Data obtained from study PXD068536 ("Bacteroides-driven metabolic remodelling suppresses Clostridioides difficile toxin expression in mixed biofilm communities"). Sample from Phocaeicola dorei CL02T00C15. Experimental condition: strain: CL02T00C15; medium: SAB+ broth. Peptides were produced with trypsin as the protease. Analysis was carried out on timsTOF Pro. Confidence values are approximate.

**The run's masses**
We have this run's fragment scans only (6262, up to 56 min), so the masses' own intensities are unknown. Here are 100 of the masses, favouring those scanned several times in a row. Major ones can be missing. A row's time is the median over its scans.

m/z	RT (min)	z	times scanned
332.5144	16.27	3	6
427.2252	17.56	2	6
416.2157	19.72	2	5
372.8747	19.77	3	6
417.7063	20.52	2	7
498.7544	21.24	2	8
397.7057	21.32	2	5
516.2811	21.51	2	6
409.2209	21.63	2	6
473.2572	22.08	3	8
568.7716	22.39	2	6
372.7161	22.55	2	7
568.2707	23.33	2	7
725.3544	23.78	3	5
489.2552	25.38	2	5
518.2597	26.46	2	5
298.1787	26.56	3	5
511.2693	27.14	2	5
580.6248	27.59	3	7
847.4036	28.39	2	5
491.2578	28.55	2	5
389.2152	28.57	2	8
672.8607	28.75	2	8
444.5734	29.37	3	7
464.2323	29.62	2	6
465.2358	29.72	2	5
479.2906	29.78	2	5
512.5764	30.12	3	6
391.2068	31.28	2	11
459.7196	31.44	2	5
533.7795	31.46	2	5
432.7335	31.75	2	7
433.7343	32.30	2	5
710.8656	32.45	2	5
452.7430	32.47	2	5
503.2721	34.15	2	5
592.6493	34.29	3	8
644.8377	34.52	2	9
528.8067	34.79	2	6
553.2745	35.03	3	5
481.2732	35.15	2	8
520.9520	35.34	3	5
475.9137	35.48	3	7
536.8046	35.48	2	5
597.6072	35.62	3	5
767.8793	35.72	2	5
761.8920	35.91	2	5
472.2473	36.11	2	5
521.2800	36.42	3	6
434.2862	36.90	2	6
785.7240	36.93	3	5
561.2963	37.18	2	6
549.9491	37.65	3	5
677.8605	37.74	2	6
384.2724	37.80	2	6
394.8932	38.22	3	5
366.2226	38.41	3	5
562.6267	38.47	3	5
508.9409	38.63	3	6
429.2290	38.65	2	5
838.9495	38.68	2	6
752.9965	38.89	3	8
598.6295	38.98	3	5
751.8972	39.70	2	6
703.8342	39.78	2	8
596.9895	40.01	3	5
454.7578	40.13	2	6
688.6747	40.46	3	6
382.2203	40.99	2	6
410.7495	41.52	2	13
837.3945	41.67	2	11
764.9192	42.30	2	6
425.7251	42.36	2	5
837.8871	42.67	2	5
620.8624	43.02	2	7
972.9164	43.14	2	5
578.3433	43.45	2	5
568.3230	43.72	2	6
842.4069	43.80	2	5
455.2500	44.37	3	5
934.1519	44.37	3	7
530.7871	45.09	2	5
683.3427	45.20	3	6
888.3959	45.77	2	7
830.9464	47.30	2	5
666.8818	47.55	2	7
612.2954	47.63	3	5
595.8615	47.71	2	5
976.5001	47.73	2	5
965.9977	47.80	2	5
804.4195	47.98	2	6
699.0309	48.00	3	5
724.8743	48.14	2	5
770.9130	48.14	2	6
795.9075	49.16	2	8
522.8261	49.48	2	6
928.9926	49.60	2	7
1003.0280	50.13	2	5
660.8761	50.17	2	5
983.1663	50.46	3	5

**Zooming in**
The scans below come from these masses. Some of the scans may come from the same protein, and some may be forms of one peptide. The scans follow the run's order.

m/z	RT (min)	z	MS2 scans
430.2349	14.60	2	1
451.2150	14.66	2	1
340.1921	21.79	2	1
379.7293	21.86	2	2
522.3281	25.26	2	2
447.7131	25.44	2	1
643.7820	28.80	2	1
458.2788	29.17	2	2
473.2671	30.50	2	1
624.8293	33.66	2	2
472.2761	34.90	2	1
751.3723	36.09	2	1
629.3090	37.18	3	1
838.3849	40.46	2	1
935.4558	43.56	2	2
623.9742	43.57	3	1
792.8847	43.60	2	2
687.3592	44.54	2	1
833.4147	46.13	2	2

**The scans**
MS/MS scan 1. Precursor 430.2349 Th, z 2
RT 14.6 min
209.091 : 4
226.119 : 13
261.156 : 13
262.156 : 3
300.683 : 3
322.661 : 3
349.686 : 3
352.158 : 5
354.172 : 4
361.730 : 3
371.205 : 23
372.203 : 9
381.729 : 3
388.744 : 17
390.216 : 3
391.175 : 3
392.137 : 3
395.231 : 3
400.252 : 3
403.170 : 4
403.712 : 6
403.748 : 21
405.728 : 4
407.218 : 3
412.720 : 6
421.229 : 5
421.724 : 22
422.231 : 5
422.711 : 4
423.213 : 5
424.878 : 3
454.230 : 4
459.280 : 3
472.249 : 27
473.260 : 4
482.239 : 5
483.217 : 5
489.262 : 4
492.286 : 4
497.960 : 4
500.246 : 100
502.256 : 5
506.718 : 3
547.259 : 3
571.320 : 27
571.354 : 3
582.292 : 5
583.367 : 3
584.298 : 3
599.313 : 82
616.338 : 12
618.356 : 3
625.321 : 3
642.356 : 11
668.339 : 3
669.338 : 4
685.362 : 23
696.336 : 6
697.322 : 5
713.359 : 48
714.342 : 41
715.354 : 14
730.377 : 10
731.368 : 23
Peak annotations: 261.156 is y2, 489.262 is y4, 371.205 is b3, 500.246 is b4, 599.313 is b5, 713.359 is b6, 685.362 is y6-H2O, 354.172 is b3-NH3, 482.239 is b4-H2O, 483.217 is b4-NH3, 582.292 is b5-NH3, 696.336 is b6-NH3, 472.249 is a4, 571.320 is a5, 421.229 is prec-H2O^2, 421.724 is prec-NH3^2
Proposed sequence: RVDEVNK (prob. 0.80)
Source protein: Glucose-6-phosphate isomerase (pgi, A0AA37KKW3), if the peptide is right

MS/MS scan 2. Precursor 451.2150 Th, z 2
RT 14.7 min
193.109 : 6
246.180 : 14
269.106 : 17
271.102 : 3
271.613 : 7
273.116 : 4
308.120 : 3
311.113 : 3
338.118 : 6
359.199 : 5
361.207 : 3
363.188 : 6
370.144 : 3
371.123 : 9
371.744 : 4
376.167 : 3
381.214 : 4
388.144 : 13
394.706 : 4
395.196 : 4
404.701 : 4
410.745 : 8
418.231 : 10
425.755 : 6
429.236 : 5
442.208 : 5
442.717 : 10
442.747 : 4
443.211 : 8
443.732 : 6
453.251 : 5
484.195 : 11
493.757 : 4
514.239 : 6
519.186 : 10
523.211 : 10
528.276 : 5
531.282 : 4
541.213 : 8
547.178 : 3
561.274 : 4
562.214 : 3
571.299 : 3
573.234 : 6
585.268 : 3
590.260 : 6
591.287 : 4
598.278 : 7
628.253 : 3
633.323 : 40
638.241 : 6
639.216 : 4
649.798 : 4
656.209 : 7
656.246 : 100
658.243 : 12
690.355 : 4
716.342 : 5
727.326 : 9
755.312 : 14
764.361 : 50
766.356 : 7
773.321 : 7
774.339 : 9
Peak annotations: 246.180 is y2, 361.207 is y3, 418.231 is y4, 633.323 is y6, 764.361 is y7, 269.106 is b2, 484.195 is b4, 541.213 is b5, 656.246 is b6, 755.312 is b7, 528.276 is y5-H2O, 523.211 is b5-H2O, 638.241 is b6-H2O, 639.216 is b6-NH3, 628.253 is a6, 442.208 is prec-H2O^2, 388.144 is internal-SQGD
Proposed sequence: HMSQGDVK (prob. 0.99)
Source protein: Uncharacterized protein (GKD17_05140, A0A854LJY6)

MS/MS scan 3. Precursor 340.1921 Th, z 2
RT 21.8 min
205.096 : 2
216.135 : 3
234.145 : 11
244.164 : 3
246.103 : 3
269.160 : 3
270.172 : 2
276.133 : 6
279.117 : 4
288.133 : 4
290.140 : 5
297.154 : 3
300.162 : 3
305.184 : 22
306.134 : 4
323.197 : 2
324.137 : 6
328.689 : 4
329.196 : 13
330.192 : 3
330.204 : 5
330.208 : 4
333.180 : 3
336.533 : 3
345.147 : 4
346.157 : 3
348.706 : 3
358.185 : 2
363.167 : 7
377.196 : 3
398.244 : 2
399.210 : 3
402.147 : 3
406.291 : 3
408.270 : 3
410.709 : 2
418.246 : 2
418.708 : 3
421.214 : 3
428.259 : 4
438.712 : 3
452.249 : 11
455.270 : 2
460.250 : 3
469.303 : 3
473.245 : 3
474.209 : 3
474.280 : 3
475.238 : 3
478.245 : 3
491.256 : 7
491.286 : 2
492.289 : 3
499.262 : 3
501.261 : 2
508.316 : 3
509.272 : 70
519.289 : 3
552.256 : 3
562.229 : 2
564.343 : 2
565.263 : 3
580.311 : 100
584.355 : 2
Peak annotations: 234.145 is y2, 305.184 is y3, 452.249 is y4, 509.272 is y5, 580.311 is y6, 216.135 is y2-H2O, 491.256 is y5-H2O, 205.096 is internal-GF, 276.133 is internal-AGF, 363.167 is internal-GFAS
Proposed sequence: VAGFASK (prob. 0.99)
Source protein: Glucose-6-phosphate isomerase (pgi, A0AA37KKW3)

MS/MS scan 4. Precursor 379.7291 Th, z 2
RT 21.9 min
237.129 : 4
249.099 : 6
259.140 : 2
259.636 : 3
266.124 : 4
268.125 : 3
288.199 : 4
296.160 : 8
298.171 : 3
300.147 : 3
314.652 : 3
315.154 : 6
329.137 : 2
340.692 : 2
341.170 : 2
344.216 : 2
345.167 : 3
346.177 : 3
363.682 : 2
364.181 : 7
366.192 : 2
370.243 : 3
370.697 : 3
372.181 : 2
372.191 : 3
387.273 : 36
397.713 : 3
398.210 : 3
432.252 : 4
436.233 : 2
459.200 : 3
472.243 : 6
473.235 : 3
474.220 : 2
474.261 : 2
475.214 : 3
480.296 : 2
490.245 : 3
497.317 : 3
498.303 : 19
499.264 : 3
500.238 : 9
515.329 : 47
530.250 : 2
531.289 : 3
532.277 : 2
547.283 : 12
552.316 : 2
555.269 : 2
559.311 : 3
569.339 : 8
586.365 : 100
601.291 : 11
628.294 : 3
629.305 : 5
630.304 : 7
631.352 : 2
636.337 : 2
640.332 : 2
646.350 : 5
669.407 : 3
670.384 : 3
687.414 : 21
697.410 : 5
Peak annotations: 288.199 is y2, 387.273 is y3, 515.329 is y4, 586.365 is y5, 687.414 is y6, 344.216 is y6^2, 372.191 is b4, 370.243 is y3-NH3, 497.317 is y4-H2O, 498.303 is y4-NH3, 569.339 is y5-NH3, 669.407 is y6-H2O, 670.384 is y6-NH3
Proposed sequence: ATAQVLR (prob. 0.99)
Source protein: Glucose-6-phosphate isomerase (pgi, A0AA37KKW3)

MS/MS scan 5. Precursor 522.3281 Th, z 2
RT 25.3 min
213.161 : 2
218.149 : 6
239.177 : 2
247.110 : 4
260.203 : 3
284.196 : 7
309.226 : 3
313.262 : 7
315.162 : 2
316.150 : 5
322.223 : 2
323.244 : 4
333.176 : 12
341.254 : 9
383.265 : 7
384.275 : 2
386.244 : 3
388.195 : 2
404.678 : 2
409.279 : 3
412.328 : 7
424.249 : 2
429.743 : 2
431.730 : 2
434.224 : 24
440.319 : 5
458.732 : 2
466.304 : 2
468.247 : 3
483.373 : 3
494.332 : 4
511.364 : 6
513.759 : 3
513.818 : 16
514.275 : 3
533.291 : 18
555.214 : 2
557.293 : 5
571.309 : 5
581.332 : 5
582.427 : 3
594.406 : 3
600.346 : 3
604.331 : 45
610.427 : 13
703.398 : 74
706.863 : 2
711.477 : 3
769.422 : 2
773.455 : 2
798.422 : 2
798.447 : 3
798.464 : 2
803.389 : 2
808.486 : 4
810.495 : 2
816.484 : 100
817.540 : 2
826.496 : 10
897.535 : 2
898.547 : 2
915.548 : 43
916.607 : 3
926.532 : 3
Peak annotations: 218.149 is y2, 333.176 is y3, 434.224 is y4, 533.291 is y5, 604.331 is y6, 703.398 is y7, 816.484 is y8, 915.548 is y9, 341.254 is b3, 440.319 is b4, 511.364 is b5, 610.427 is b6, 711.477 is b7, 826.496 is b8, 897.535 is b9, 315.162 is y3-H2O, 316.150 is y3-NH3, 798.464 is y8-H2O, 323.244 is b3-H2O, 494.332 is b5-NH3, 808.486 is b8-H2O, 313.262 is a3, 412.328 is a4, 513.818 is prec-NH3^2, 213.161 is internal-VI, 284.196 is internal-IVA, 383.265 is internal-VIVA
Proposed sequence: KVIVAVTDAK (prob. 0.99)
Source protein: Glucose-6-phosphate isomerase (pgi, A0AA37KKW3)

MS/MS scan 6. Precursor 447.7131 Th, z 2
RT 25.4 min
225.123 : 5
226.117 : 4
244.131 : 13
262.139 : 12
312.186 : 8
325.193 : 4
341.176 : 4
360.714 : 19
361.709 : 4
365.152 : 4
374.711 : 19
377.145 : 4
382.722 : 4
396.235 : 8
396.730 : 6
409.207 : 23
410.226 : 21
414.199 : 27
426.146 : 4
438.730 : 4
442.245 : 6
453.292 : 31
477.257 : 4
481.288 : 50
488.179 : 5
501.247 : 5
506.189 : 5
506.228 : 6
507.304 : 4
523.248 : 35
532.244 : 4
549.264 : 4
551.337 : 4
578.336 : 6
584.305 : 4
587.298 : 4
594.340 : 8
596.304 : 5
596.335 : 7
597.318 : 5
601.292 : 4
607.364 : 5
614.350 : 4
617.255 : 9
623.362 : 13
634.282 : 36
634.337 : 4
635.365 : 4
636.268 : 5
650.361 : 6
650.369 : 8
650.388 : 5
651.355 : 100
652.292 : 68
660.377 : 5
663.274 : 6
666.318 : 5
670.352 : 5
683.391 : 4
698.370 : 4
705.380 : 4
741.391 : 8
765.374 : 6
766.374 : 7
Peak annotations: 262.139 is y2, 409.207 is y3, 523.248 is y4, 652.292 is y5, 765.374 is y6, 244.131 is y2-H2O, 506.228 is y4-NH3, 634.282 is y5-H2O, 225.123 is b2-H2O, 377.145 is internal-NFD, 506.189 is internal-ENFD
Proposed sequence: EIENFDK (prob. 0.95)
Source protein: Thiol:disulfide interchange protein (FSA04_21860, A0A5C6KT68)

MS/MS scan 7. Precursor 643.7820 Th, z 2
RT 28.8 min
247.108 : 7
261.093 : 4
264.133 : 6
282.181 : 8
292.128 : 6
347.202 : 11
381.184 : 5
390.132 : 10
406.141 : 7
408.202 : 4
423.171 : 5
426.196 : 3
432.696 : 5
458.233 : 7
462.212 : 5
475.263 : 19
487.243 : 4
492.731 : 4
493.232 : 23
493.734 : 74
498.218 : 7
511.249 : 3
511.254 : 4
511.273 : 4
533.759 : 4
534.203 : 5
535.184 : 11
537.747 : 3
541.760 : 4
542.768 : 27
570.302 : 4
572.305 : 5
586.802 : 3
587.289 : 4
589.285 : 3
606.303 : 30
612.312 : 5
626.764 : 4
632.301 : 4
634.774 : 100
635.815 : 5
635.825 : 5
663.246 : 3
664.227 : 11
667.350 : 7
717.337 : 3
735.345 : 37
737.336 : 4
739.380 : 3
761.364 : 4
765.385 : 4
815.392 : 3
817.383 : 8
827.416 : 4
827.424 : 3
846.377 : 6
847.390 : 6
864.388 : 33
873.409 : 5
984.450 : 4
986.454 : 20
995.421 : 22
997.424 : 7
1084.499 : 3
Peak annotations: 347.202 is y3, 475.263 is y4, 606.303 is y5, 735.345 is y6, 864.388 is y7, 432.696 is y7^2, 995.421 is y8, 498.218 is y8^2, 292.128 is b2, 423.171 is b3, 458.233 is y4-NH3, 717.337 is y6-H2O, 846.377 is y7-H2O, 406.141 is b3-NH3, 534.203 is b4-H2O, 535.184 is b4-NH3, 663.246 is b5-H2O, 664.227 is b5-NH3, 264.133 is a2, 634.774 is prec-H2O^2, 261.093 is internal-ME, 390.132 is internal-MEE
Proposed sequence: QYMEEMQATR (prob. 0.99)
Source protein: Uncharacterized protein (GKD17_05140, A0A854LJY6)

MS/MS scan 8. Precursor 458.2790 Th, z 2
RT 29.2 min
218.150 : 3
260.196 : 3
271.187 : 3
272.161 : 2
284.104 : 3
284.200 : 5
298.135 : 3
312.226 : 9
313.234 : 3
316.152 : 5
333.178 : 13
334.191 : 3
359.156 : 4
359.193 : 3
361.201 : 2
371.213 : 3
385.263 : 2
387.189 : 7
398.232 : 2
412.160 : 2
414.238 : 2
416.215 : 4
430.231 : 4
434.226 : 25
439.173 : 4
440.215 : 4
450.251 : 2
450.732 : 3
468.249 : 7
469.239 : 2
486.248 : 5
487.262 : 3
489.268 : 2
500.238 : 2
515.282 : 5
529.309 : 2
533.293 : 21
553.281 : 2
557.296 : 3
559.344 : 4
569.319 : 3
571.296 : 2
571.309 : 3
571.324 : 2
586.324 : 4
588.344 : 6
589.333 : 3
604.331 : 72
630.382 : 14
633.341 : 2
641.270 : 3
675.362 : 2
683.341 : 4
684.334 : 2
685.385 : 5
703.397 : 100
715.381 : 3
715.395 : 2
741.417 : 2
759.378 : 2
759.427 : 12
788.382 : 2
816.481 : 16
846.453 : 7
Relative to scan 5, this peptide measures about 128.10 Da lighter. The peaks in common include scan 5's y2, y3, y4, y5, y6, y7 and y8. Moved by the same mass: scan 5's b4 to 312.226 (b3 here).
Peak annotations: 218.150 is y2, 333.178 is y3, 434.226 is y4, 533.293 is y5, 604.331 is y6, 703.397 is y7, 816.481 is y8, 312.226 is b3, 316.152 is y3-NH3, 416.215 is y4-H2O, 515.282 is y5-H2O, 586.324 is y6-H2O, 685.385 is y7-H2O, 272.161 is internal-AVT, 387.189 is internal-AVTD
Proposed sequence: VIVAVTDAK (prob. 0.99)
Source protein: Glucose-6-phosphate isomerase (pgi, A0AA37KKW3)

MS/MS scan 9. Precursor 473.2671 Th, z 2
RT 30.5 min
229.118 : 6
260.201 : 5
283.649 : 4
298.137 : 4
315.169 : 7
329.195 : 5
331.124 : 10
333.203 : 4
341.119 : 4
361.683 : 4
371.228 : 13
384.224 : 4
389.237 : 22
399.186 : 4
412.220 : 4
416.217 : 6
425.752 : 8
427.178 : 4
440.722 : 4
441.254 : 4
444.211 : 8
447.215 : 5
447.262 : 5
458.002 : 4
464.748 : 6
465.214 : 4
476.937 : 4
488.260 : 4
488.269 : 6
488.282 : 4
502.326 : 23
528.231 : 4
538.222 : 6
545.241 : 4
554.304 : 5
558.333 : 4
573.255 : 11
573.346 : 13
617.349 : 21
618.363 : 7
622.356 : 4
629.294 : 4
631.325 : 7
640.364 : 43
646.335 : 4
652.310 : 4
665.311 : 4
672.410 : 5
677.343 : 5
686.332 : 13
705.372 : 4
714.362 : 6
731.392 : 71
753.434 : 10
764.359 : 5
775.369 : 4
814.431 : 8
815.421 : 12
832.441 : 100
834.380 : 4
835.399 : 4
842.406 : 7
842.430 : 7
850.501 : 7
Peak annotations: 260.201 is y2, 389.237 is y3, 502.326 is y4, 617.349 is y5, 731.392 is y6, 832.441 is y7, 444.211 is b4, 686.332 is b6, 371.228 is y3-H2O, 714.362 is y6-NH3, 814.431 is y7-H2O, 815.421 is y7-NH3, 427.178 is b4-NH3, 464.748 is prec-NH3^2, 229.118 is internal-DI, 331.124 is internal-TND
Proposed sequence: ITNDIELK (prob. 0.99)
Source protein: Small ribosomal subunit protein uS5 (rpsE, A0A413GVP8)

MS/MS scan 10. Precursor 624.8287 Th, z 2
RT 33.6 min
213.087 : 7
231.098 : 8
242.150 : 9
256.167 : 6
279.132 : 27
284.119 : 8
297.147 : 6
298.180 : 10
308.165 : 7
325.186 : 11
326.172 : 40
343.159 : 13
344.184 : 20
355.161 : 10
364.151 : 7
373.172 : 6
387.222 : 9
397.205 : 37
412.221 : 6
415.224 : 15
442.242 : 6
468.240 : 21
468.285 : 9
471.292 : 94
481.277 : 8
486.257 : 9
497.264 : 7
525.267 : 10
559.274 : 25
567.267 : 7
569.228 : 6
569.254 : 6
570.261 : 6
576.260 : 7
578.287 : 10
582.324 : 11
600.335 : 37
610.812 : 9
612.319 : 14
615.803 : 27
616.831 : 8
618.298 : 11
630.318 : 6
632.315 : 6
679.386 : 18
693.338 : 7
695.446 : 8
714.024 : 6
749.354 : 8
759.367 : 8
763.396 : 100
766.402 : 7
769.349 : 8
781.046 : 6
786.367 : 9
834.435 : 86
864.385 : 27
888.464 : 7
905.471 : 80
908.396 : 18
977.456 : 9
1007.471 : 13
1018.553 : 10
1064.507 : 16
Peak annotations: 471.292 is y4, 600.335 is y5, 763.396 is y6, 834.435 is y7, 905.471 is y8, 1018.553 is y9, 231.098 is b2, 344.184 is b3, 415.224 is b4, 486.257 is b5, 582.324 is y5-H2O, 213.087 is b2-H2O, 326.172 is b3-H2O, 397.205 is b4-H2O, 468.240 is b5-H2O, 387.222 is a4, 256.167 is internal-IAA, 325.186 is internal-PQV, 355.161 is internal-EPQ, 364.151 is internal-AYE
Proposed sequence: ETIAAYEPQVK (prob. 0.99)
Source protein: Glucose-6-phosphate isomerase (pgi, A0AA37KKW3)

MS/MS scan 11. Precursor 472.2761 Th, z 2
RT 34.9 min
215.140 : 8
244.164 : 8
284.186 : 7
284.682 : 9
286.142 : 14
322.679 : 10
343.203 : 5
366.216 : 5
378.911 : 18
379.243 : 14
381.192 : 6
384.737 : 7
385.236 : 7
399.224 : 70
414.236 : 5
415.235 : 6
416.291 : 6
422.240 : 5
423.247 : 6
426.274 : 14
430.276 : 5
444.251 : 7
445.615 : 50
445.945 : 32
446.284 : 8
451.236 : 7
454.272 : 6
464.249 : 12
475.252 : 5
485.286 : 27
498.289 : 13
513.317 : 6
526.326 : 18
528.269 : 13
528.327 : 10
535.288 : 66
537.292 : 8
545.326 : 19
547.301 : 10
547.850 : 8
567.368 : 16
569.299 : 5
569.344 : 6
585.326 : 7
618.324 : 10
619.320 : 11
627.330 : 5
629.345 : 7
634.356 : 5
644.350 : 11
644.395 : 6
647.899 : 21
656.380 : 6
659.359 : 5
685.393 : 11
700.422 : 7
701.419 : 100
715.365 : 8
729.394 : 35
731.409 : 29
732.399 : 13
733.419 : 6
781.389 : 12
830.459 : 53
Peak annotations: 416.291 is y4, 545.326 is y5, 644.395 is y6, 701.419 is y7, 830.459 is y8, 399.224 is b4, 528.269 is b5, 215.140 is a2, 286.142 is internal-EGV
Proposed sequence: IEGVELVGK (prob. 0.99)
Source protein: Thiol:disulfide interchange protein (FSA04_21860, A0A5C6KT68)

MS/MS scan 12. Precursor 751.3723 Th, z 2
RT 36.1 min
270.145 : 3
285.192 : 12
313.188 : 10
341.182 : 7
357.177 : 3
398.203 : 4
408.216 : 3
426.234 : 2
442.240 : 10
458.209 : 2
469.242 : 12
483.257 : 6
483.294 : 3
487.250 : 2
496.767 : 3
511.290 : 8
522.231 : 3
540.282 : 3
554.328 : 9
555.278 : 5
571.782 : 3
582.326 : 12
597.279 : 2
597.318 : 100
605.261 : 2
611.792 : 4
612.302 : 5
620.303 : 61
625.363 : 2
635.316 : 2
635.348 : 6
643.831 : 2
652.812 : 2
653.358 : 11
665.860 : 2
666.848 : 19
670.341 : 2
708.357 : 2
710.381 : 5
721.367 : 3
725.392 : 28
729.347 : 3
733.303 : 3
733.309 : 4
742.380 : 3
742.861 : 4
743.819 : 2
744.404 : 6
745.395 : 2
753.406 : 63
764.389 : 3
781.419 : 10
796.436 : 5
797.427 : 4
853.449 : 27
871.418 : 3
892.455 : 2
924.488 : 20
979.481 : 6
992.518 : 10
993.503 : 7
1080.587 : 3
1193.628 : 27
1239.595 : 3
Peak annotations: 408.216 is y3, 635.348 is y5, 764.389 is y6, 892.455 is y7, 979.481 is y8, 571.782 is y9^2, 1239.595 is y10, 620.303 is y10^2, 611.792 is y10-NH3^2, 742.861 is prec-NH3^2
Proposed sequence: YVPYSQEQVFNK (prob. 0.99)
Source protein: SRPBCC family protein (FSA04_16370, A0A5C6KXS7)

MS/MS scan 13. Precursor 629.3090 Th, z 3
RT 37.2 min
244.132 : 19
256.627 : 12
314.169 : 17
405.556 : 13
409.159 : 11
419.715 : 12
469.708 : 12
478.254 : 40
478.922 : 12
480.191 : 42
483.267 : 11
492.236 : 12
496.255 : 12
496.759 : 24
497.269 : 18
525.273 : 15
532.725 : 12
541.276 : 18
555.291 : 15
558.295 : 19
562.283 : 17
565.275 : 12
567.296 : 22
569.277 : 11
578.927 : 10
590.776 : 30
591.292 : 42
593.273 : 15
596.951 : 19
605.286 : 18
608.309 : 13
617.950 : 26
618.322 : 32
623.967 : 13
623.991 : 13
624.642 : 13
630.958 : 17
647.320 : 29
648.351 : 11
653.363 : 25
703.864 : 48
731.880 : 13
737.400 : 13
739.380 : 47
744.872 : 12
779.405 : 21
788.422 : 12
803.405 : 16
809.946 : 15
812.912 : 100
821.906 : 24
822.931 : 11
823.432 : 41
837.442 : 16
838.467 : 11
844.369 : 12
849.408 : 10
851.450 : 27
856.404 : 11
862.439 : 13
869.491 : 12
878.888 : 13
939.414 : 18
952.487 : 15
Peak annotations: 492.236 is y4, 469.708 is y8^2, 590.776 is y10^2, 647.320 is y11^2, 703.864 is y12^2, 739.380 is y13^2, 812.912 is y14^2, 591.292 is y15^3, 409.159 is b3, 480.191 is b4, 593.273 is b5
Proposed sequence: NM[+15.9949]FALLNKPGYEEESK (prob. 0.90)
Source protein: Glucose-6-phosphate isomerase (pgi, A0AA37KKW3)

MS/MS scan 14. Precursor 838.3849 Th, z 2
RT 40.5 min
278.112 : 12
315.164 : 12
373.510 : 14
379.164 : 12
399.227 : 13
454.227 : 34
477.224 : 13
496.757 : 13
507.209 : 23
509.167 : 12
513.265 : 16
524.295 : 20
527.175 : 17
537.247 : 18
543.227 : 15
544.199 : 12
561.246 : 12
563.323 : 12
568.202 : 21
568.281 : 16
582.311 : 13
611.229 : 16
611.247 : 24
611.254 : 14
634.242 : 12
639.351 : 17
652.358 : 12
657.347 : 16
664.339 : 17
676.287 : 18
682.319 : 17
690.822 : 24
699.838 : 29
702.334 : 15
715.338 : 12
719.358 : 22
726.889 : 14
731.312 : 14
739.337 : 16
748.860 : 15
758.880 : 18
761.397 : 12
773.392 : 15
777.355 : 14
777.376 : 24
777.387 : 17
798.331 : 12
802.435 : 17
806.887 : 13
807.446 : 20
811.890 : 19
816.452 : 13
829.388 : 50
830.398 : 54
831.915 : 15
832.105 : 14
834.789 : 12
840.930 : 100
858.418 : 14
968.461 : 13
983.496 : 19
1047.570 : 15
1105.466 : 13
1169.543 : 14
Peak annotations: 454.227 is y4, 983.496 is y9, 1169.543 is y11, 699.838 is y13^2, 278.112 is b2, 379.164 is b3, 690.822 is y13-H2O^2, 829.388 is prec-H2O^2
Proposed sequence: NYTQADGDMLISGYK (prob. 0.90)
Source protein: Major capsid protein (F2Z07_25670, A0A6L3IJV6)

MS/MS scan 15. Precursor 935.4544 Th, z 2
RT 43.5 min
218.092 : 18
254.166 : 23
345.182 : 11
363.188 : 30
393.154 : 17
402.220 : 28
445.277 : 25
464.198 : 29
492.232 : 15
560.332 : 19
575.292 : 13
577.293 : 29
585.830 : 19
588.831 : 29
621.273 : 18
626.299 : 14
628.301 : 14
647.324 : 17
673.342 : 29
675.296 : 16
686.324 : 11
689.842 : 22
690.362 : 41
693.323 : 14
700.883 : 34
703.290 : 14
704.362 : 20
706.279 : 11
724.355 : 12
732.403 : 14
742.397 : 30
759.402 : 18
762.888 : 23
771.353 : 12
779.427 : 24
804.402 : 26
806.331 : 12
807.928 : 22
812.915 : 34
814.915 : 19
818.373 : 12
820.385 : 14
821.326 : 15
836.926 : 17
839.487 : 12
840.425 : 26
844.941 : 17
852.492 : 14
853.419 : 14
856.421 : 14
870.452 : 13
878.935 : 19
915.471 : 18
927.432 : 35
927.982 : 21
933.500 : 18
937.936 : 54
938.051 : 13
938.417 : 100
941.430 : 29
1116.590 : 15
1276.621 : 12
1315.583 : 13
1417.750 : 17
Compared with scan 13, this peptide measures about 16.01 Da lighter. The peaks in common include scan 13's y4, y11^2 and y14^2. Moved by the same mass: scan 13's b3 to 393.154.
Peak annotations: 363.188 is y3, 492.232 is y4, 621.273 is y5, 938.417 is y8, 647.324 is y11^2, 812.915 is y14^2, 393.154 is b3, 464.198 is b4, 690.362 is b6, 804.402 is b7, 689.842 is b12^2, 345.182 is y3-H2O, 1276.621 is y11-NH3, 673.342 is b6-NH3, 915.471 is b8-NH3, 218.092 is a2
Proposed sequence: NMFALLNKPGYEEESK (prob. 0.99)
Source protein: Glucose-6-phosphate isomerase (pgi, A0AA37KKW3)

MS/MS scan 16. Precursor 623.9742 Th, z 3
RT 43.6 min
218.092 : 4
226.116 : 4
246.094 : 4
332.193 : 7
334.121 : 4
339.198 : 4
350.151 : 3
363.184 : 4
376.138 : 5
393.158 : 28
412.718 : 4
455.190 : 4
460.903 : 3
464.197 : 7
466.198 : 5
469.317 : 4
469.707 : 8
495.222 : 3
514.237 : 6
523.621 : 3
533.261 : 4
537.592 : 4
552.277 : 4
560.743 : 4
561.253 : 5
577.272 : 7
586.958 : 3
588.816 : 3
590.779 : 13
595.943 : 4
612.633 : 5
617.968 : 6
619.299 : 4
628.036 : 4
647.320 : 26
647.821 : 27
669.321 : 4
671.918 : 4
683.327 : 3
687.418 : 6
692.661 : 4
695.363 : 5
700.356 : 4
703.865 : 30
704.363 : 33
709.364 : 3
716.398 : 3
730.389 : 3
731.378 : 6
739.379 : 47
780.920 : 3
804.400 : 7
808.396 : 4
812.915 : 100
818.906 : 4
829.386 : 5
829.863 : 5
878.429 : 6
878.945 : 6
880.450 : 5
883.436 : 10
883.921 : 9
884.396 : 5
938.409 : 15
The same neutral mass as scan 15, in a different charge state and at about the same time. The peaks in common include that scan's b3, b4, b7, y3, y8, y11^2 and y14^2.
Peak annotations: 363.184 is y3, 938.409 is y8, 469.707 is y8^2, 590.779 is y10^2, 647.320 is y11^2, 703.865 is y12^2, 739.379 is y13^2, 812.915 is y14^2, 878.429 is y15^2, 246.094 is b2, 393.158 is b3, 464.197 is b4, 577.272 is b5, 804.400 is b7, 730.389 is y13-H2O^2, 376.138 is b3-NH3, 218.092 is a2, 617.968 is prec-H2O^3, 350.151 is internal-MFA, 647.821 is y11^2 isotope, 704.363 is y12^2 isotope
Proposed sequence: NMFALLNKPGYEEESK (prob. 0.99)
Source protein: Glucose-6-phosphate isomerase (pgi, A0AA37KKW3)

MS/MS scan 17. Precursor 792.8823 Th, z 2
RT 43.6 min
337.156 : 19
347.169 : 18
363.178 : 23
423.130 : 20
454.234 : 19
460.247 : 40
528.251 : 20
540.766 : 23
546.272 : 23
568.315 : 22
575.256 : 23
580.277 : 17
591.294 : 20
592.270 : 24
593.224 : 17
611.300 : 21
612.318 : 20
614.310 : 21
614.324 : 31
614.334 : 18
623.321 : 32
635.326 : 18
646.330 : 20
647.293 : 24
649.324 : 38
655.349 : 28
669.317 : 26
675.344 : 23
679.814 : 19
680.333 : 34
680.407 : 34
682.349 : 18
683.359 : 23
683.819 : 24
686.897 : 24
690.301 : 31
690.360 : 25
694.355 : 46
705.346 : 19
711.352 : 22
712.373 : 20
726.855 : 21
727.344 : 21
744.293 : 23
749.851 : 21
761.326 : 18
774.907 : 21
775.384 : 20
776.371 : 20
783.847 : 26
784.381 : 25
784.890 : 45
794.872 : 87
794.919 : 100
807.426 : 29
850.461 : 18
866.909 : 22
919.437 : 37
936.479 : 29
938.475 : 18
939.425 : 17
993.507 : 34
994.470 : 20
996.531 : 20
Peak annotations: 347.169 is y3, 460.247 is y4, 623.321 is y5, 694.355 is y6, 807.426 is y7, 936.479 is y8, 993.507 is y9, 592.270 is b6, 919.437 is y8-NH3, 726.855 is y14-H2O^2, 727.344 is y14-NH3^2, 575.256 is b6-NH3, 784.381 is prec-NH3^2, 784.890 is prec-NH3^2 isotope
Proposed sequence: NIGSGYGEIAYLGDR (prob. 0.99)
Source protein: Major capsid protein (F2Z07_25670, A0A6L3IJV6)

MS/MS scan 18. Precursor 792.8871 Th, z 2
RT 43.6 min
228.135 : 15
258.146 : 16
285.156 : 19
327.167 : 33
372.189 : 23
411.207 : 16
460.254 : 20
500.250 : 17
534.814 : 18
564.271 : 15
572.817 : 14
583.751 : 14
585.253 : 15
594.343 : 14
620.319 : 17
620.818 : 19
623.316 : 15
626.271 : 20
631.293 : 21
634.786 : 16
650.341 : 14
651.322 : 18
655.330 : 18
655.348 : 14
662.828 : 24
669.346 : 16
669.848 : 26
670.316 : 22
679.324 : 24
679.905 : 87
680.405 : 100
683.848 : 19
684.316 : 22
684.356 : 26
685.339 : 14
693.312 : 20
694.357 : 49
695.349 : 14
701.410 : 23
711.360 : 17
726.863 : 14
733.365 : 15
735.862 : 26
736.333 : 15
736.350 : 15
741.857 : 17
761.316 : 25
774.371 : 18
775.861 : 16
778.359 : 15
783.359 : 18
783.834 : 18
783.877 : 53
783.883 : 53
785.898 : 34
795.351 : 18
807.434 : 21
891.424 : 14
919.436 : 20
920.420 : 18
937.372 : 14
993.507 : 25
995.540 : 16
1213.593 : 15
The same precursor as scan 17 and at about the same time. The peaks in common include scan 17's y4, y5, y6, y7 and y9.
Peak annotations: 460.254 is y4, 623.316 is y5, 694.357 is y6, 807.434 is y7, 993.507 is y9, 1213.593 is y11, 679.324 is y13^2, 735.862 is y14^2, 228.135 is b2, 285.156 is b3, 372.189 is b4, 891.424 is b9, 670.316 is y13-H2O^2, 726.863 is y14-H2O^2, 631.293 is b7-H2O, 761.316 is b8-NH3, 783.883 is prec-H2O^2, 258.146 is internal-IGS
Proposed sequence: NIGSGYGEIAYLGDR (prob. 0.99)
Source protein: Major capsid protein (F2Z07_25670, A0A6L3IJV6)

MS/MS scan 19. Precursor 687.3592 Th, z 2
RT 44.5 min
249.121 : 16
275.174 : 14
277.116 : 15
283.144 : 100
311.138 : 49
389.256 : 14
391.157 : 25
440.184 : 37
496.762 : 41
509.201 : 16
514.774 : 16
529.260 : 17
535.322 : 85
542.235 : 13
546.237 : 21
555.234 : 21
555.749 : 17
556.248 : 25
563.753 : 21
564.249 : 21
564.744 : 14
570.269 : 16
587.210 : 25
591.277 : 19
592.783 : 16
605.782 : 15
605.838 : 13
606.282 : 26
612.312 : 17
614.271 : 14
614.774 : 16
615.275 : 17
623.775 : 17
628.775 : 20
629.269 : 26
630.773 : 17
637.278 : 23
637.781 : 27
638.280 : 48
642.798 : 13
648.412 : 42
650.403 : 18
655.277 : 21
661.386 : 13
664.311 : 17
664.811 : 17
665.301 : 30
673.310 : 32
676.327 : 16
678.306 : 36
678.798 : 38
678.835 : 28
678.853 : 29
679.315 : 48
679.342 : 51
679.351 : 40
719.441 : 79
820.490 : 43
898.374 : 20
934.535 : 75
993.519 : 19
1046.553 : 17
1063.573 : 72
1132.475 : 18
Peak annotations: 275.174 is y2, 535.322 is y4, 648.412 is y5, 719.441 is y6, 820.490 is y7, 934.535 is y8, 1063.573 is y9, 605.838 is y10^2, 311.138 is b2, 440.184 is b3, 655.277 is b5, 1046.553 is y9-NH3, 283.144 is a2, 678.853 is prec-NH3^2, 679.351 is prec-NH3^2 isotope
Proposed sequence: YFENTAIFIQK (prob. 0.99)
Source protein: Thiol:disulfide interchange protein (FSA04_21860, A0A5C6KT68)

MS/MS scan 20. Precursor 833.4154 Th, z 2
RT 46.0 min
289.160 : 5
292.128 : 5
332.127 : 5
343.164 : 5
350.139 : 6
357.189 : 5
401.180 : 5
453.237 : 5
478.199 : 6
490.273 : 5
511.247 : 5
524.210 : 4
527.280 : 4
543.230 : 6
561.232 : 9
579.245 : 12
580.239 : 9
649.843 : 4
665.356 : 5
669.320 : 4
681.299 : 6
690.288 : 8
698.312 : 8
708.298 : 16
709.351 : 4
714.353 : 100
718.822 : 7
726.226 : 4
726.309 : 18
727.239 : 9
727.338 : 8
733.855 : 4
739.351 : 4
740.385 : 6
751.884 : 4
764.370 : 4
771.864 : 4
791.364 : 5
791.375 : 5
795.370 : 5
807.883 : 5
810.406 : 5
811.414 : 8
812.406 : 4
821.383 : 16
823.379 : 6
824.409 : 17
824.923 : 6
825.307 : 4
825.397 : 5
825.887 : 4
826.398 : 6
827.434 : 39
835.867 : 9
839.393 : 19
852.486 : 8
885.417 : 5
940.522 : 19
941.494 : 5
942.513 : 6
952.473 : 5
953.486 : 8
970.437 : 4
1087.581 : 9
Peak annotations: 289.160 is y3, 714.353 is y7, 827.434 is y8, 940.522 is y9, 1087.581 is y10, 740.385 is y13^2, 350.139 is b3, 478.199 is b4, 579.245 is b5, 726.309 is b6, 839.393 is b7, 952.473 is b8, 810.406 is y8-NH3, 649.843 is y12-H2O^2, 332.127 is b3-H2O, 561.232 is b5-H2O, 708.298 is b6-H2O, 821.383 is b7-H2O, 698.312 is a6, 824.409 is prec-H2O^2, 292.128 is internal-YQ
Proposed sequence: EGYQTFIIPDNVGGR (prob. 0.99)
Source protein: Glucose-6-phosphate isomerase (pgi, A0AA37KKW3)

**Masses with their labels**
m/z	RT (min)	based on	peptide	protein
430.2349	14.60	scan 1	RVDEVNK (uncertain)	pgi, if the peptide is right
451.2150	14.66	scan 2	HMSQGDVK	Uncharacterized protein (A0A854LJY6)
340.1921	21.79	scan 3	VAGFASK	pgi
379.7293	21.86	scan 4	ATAQVLR	pgi
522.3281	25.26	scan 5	KVIVAVTDAK	pgi
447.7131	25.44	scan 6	EIENFDK	Thiol:disulfide interchange protein (A0A5C6KT68)
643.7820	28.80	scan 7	QYMEEMQATR	Uncharacterized protein (A0A854LJY6)
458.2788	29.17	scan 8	VIVAVTDAK	pgi
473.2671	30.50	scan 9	ITNDIELK	rpsE
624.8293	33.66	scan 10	ETIAAYEPQVK	pgi
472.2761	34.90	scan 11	IEGVELVGK	Thiol:disulfide interchange protein (A0A5C6KT68)
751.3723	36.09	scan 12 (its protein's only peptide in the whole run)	YVPYSQEQVFNK	SRPBCC family protein (A0A5C6KXS7) (rests on one peptide)
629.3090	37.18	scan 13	NM[+15.9949]FALLNKPGYEEESK	pgi
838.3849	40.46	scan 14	NYTQADGDMLISGYK	Major capsid protein (A0A6L3IJV6)
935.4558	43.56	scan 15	NMFALLNKPGYEEESK	pgi
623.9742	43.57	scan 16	NMFALLNKPGYEEESK	pgi
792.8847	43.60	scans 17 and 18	NIGSGYGEIAYLGDR	Major capsid protein (A0A6L3IJV6)
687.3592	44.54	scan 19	YFENTAIFIQK	Thiol:disulfide interchange protein (A0A5C6KT68)
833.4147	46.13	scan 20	EGYQTFIIPDNVGGR	pgi

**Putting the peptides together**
- Scans 2 and 7: 2 peptides of Uncharacterized protein (GKD17_05140, A0A854LJY6). These scans cover residues 70-79 and 174-181 of its 182 residues.
- Scans 3, 4, 5, 8, 10, 13, 15, 16 and 20: 7 peptides of Glucose-6-phosphate isomerase (pgi, A0AA37KKW3). These scans cover residues 11-28, 64-70, 171-180, 191-205 and 426-441 of its 447 residues. Scan 1 may belong here too.
- Scans 6, 11 and 19: 3 peptides of Thiol:disulfide interchange protein (FSA04_21860, A0A5C6KT68). These scans cover residues 75-83, 90-96 and 104-114 of its 677 residues.
- Scans 14, 17 and 18: 2 peptides of Major capsid protein (F2Z07_25670, A0A6L3IJV6). These scans cover residues 75-89 and 313-327 of its 360 residues.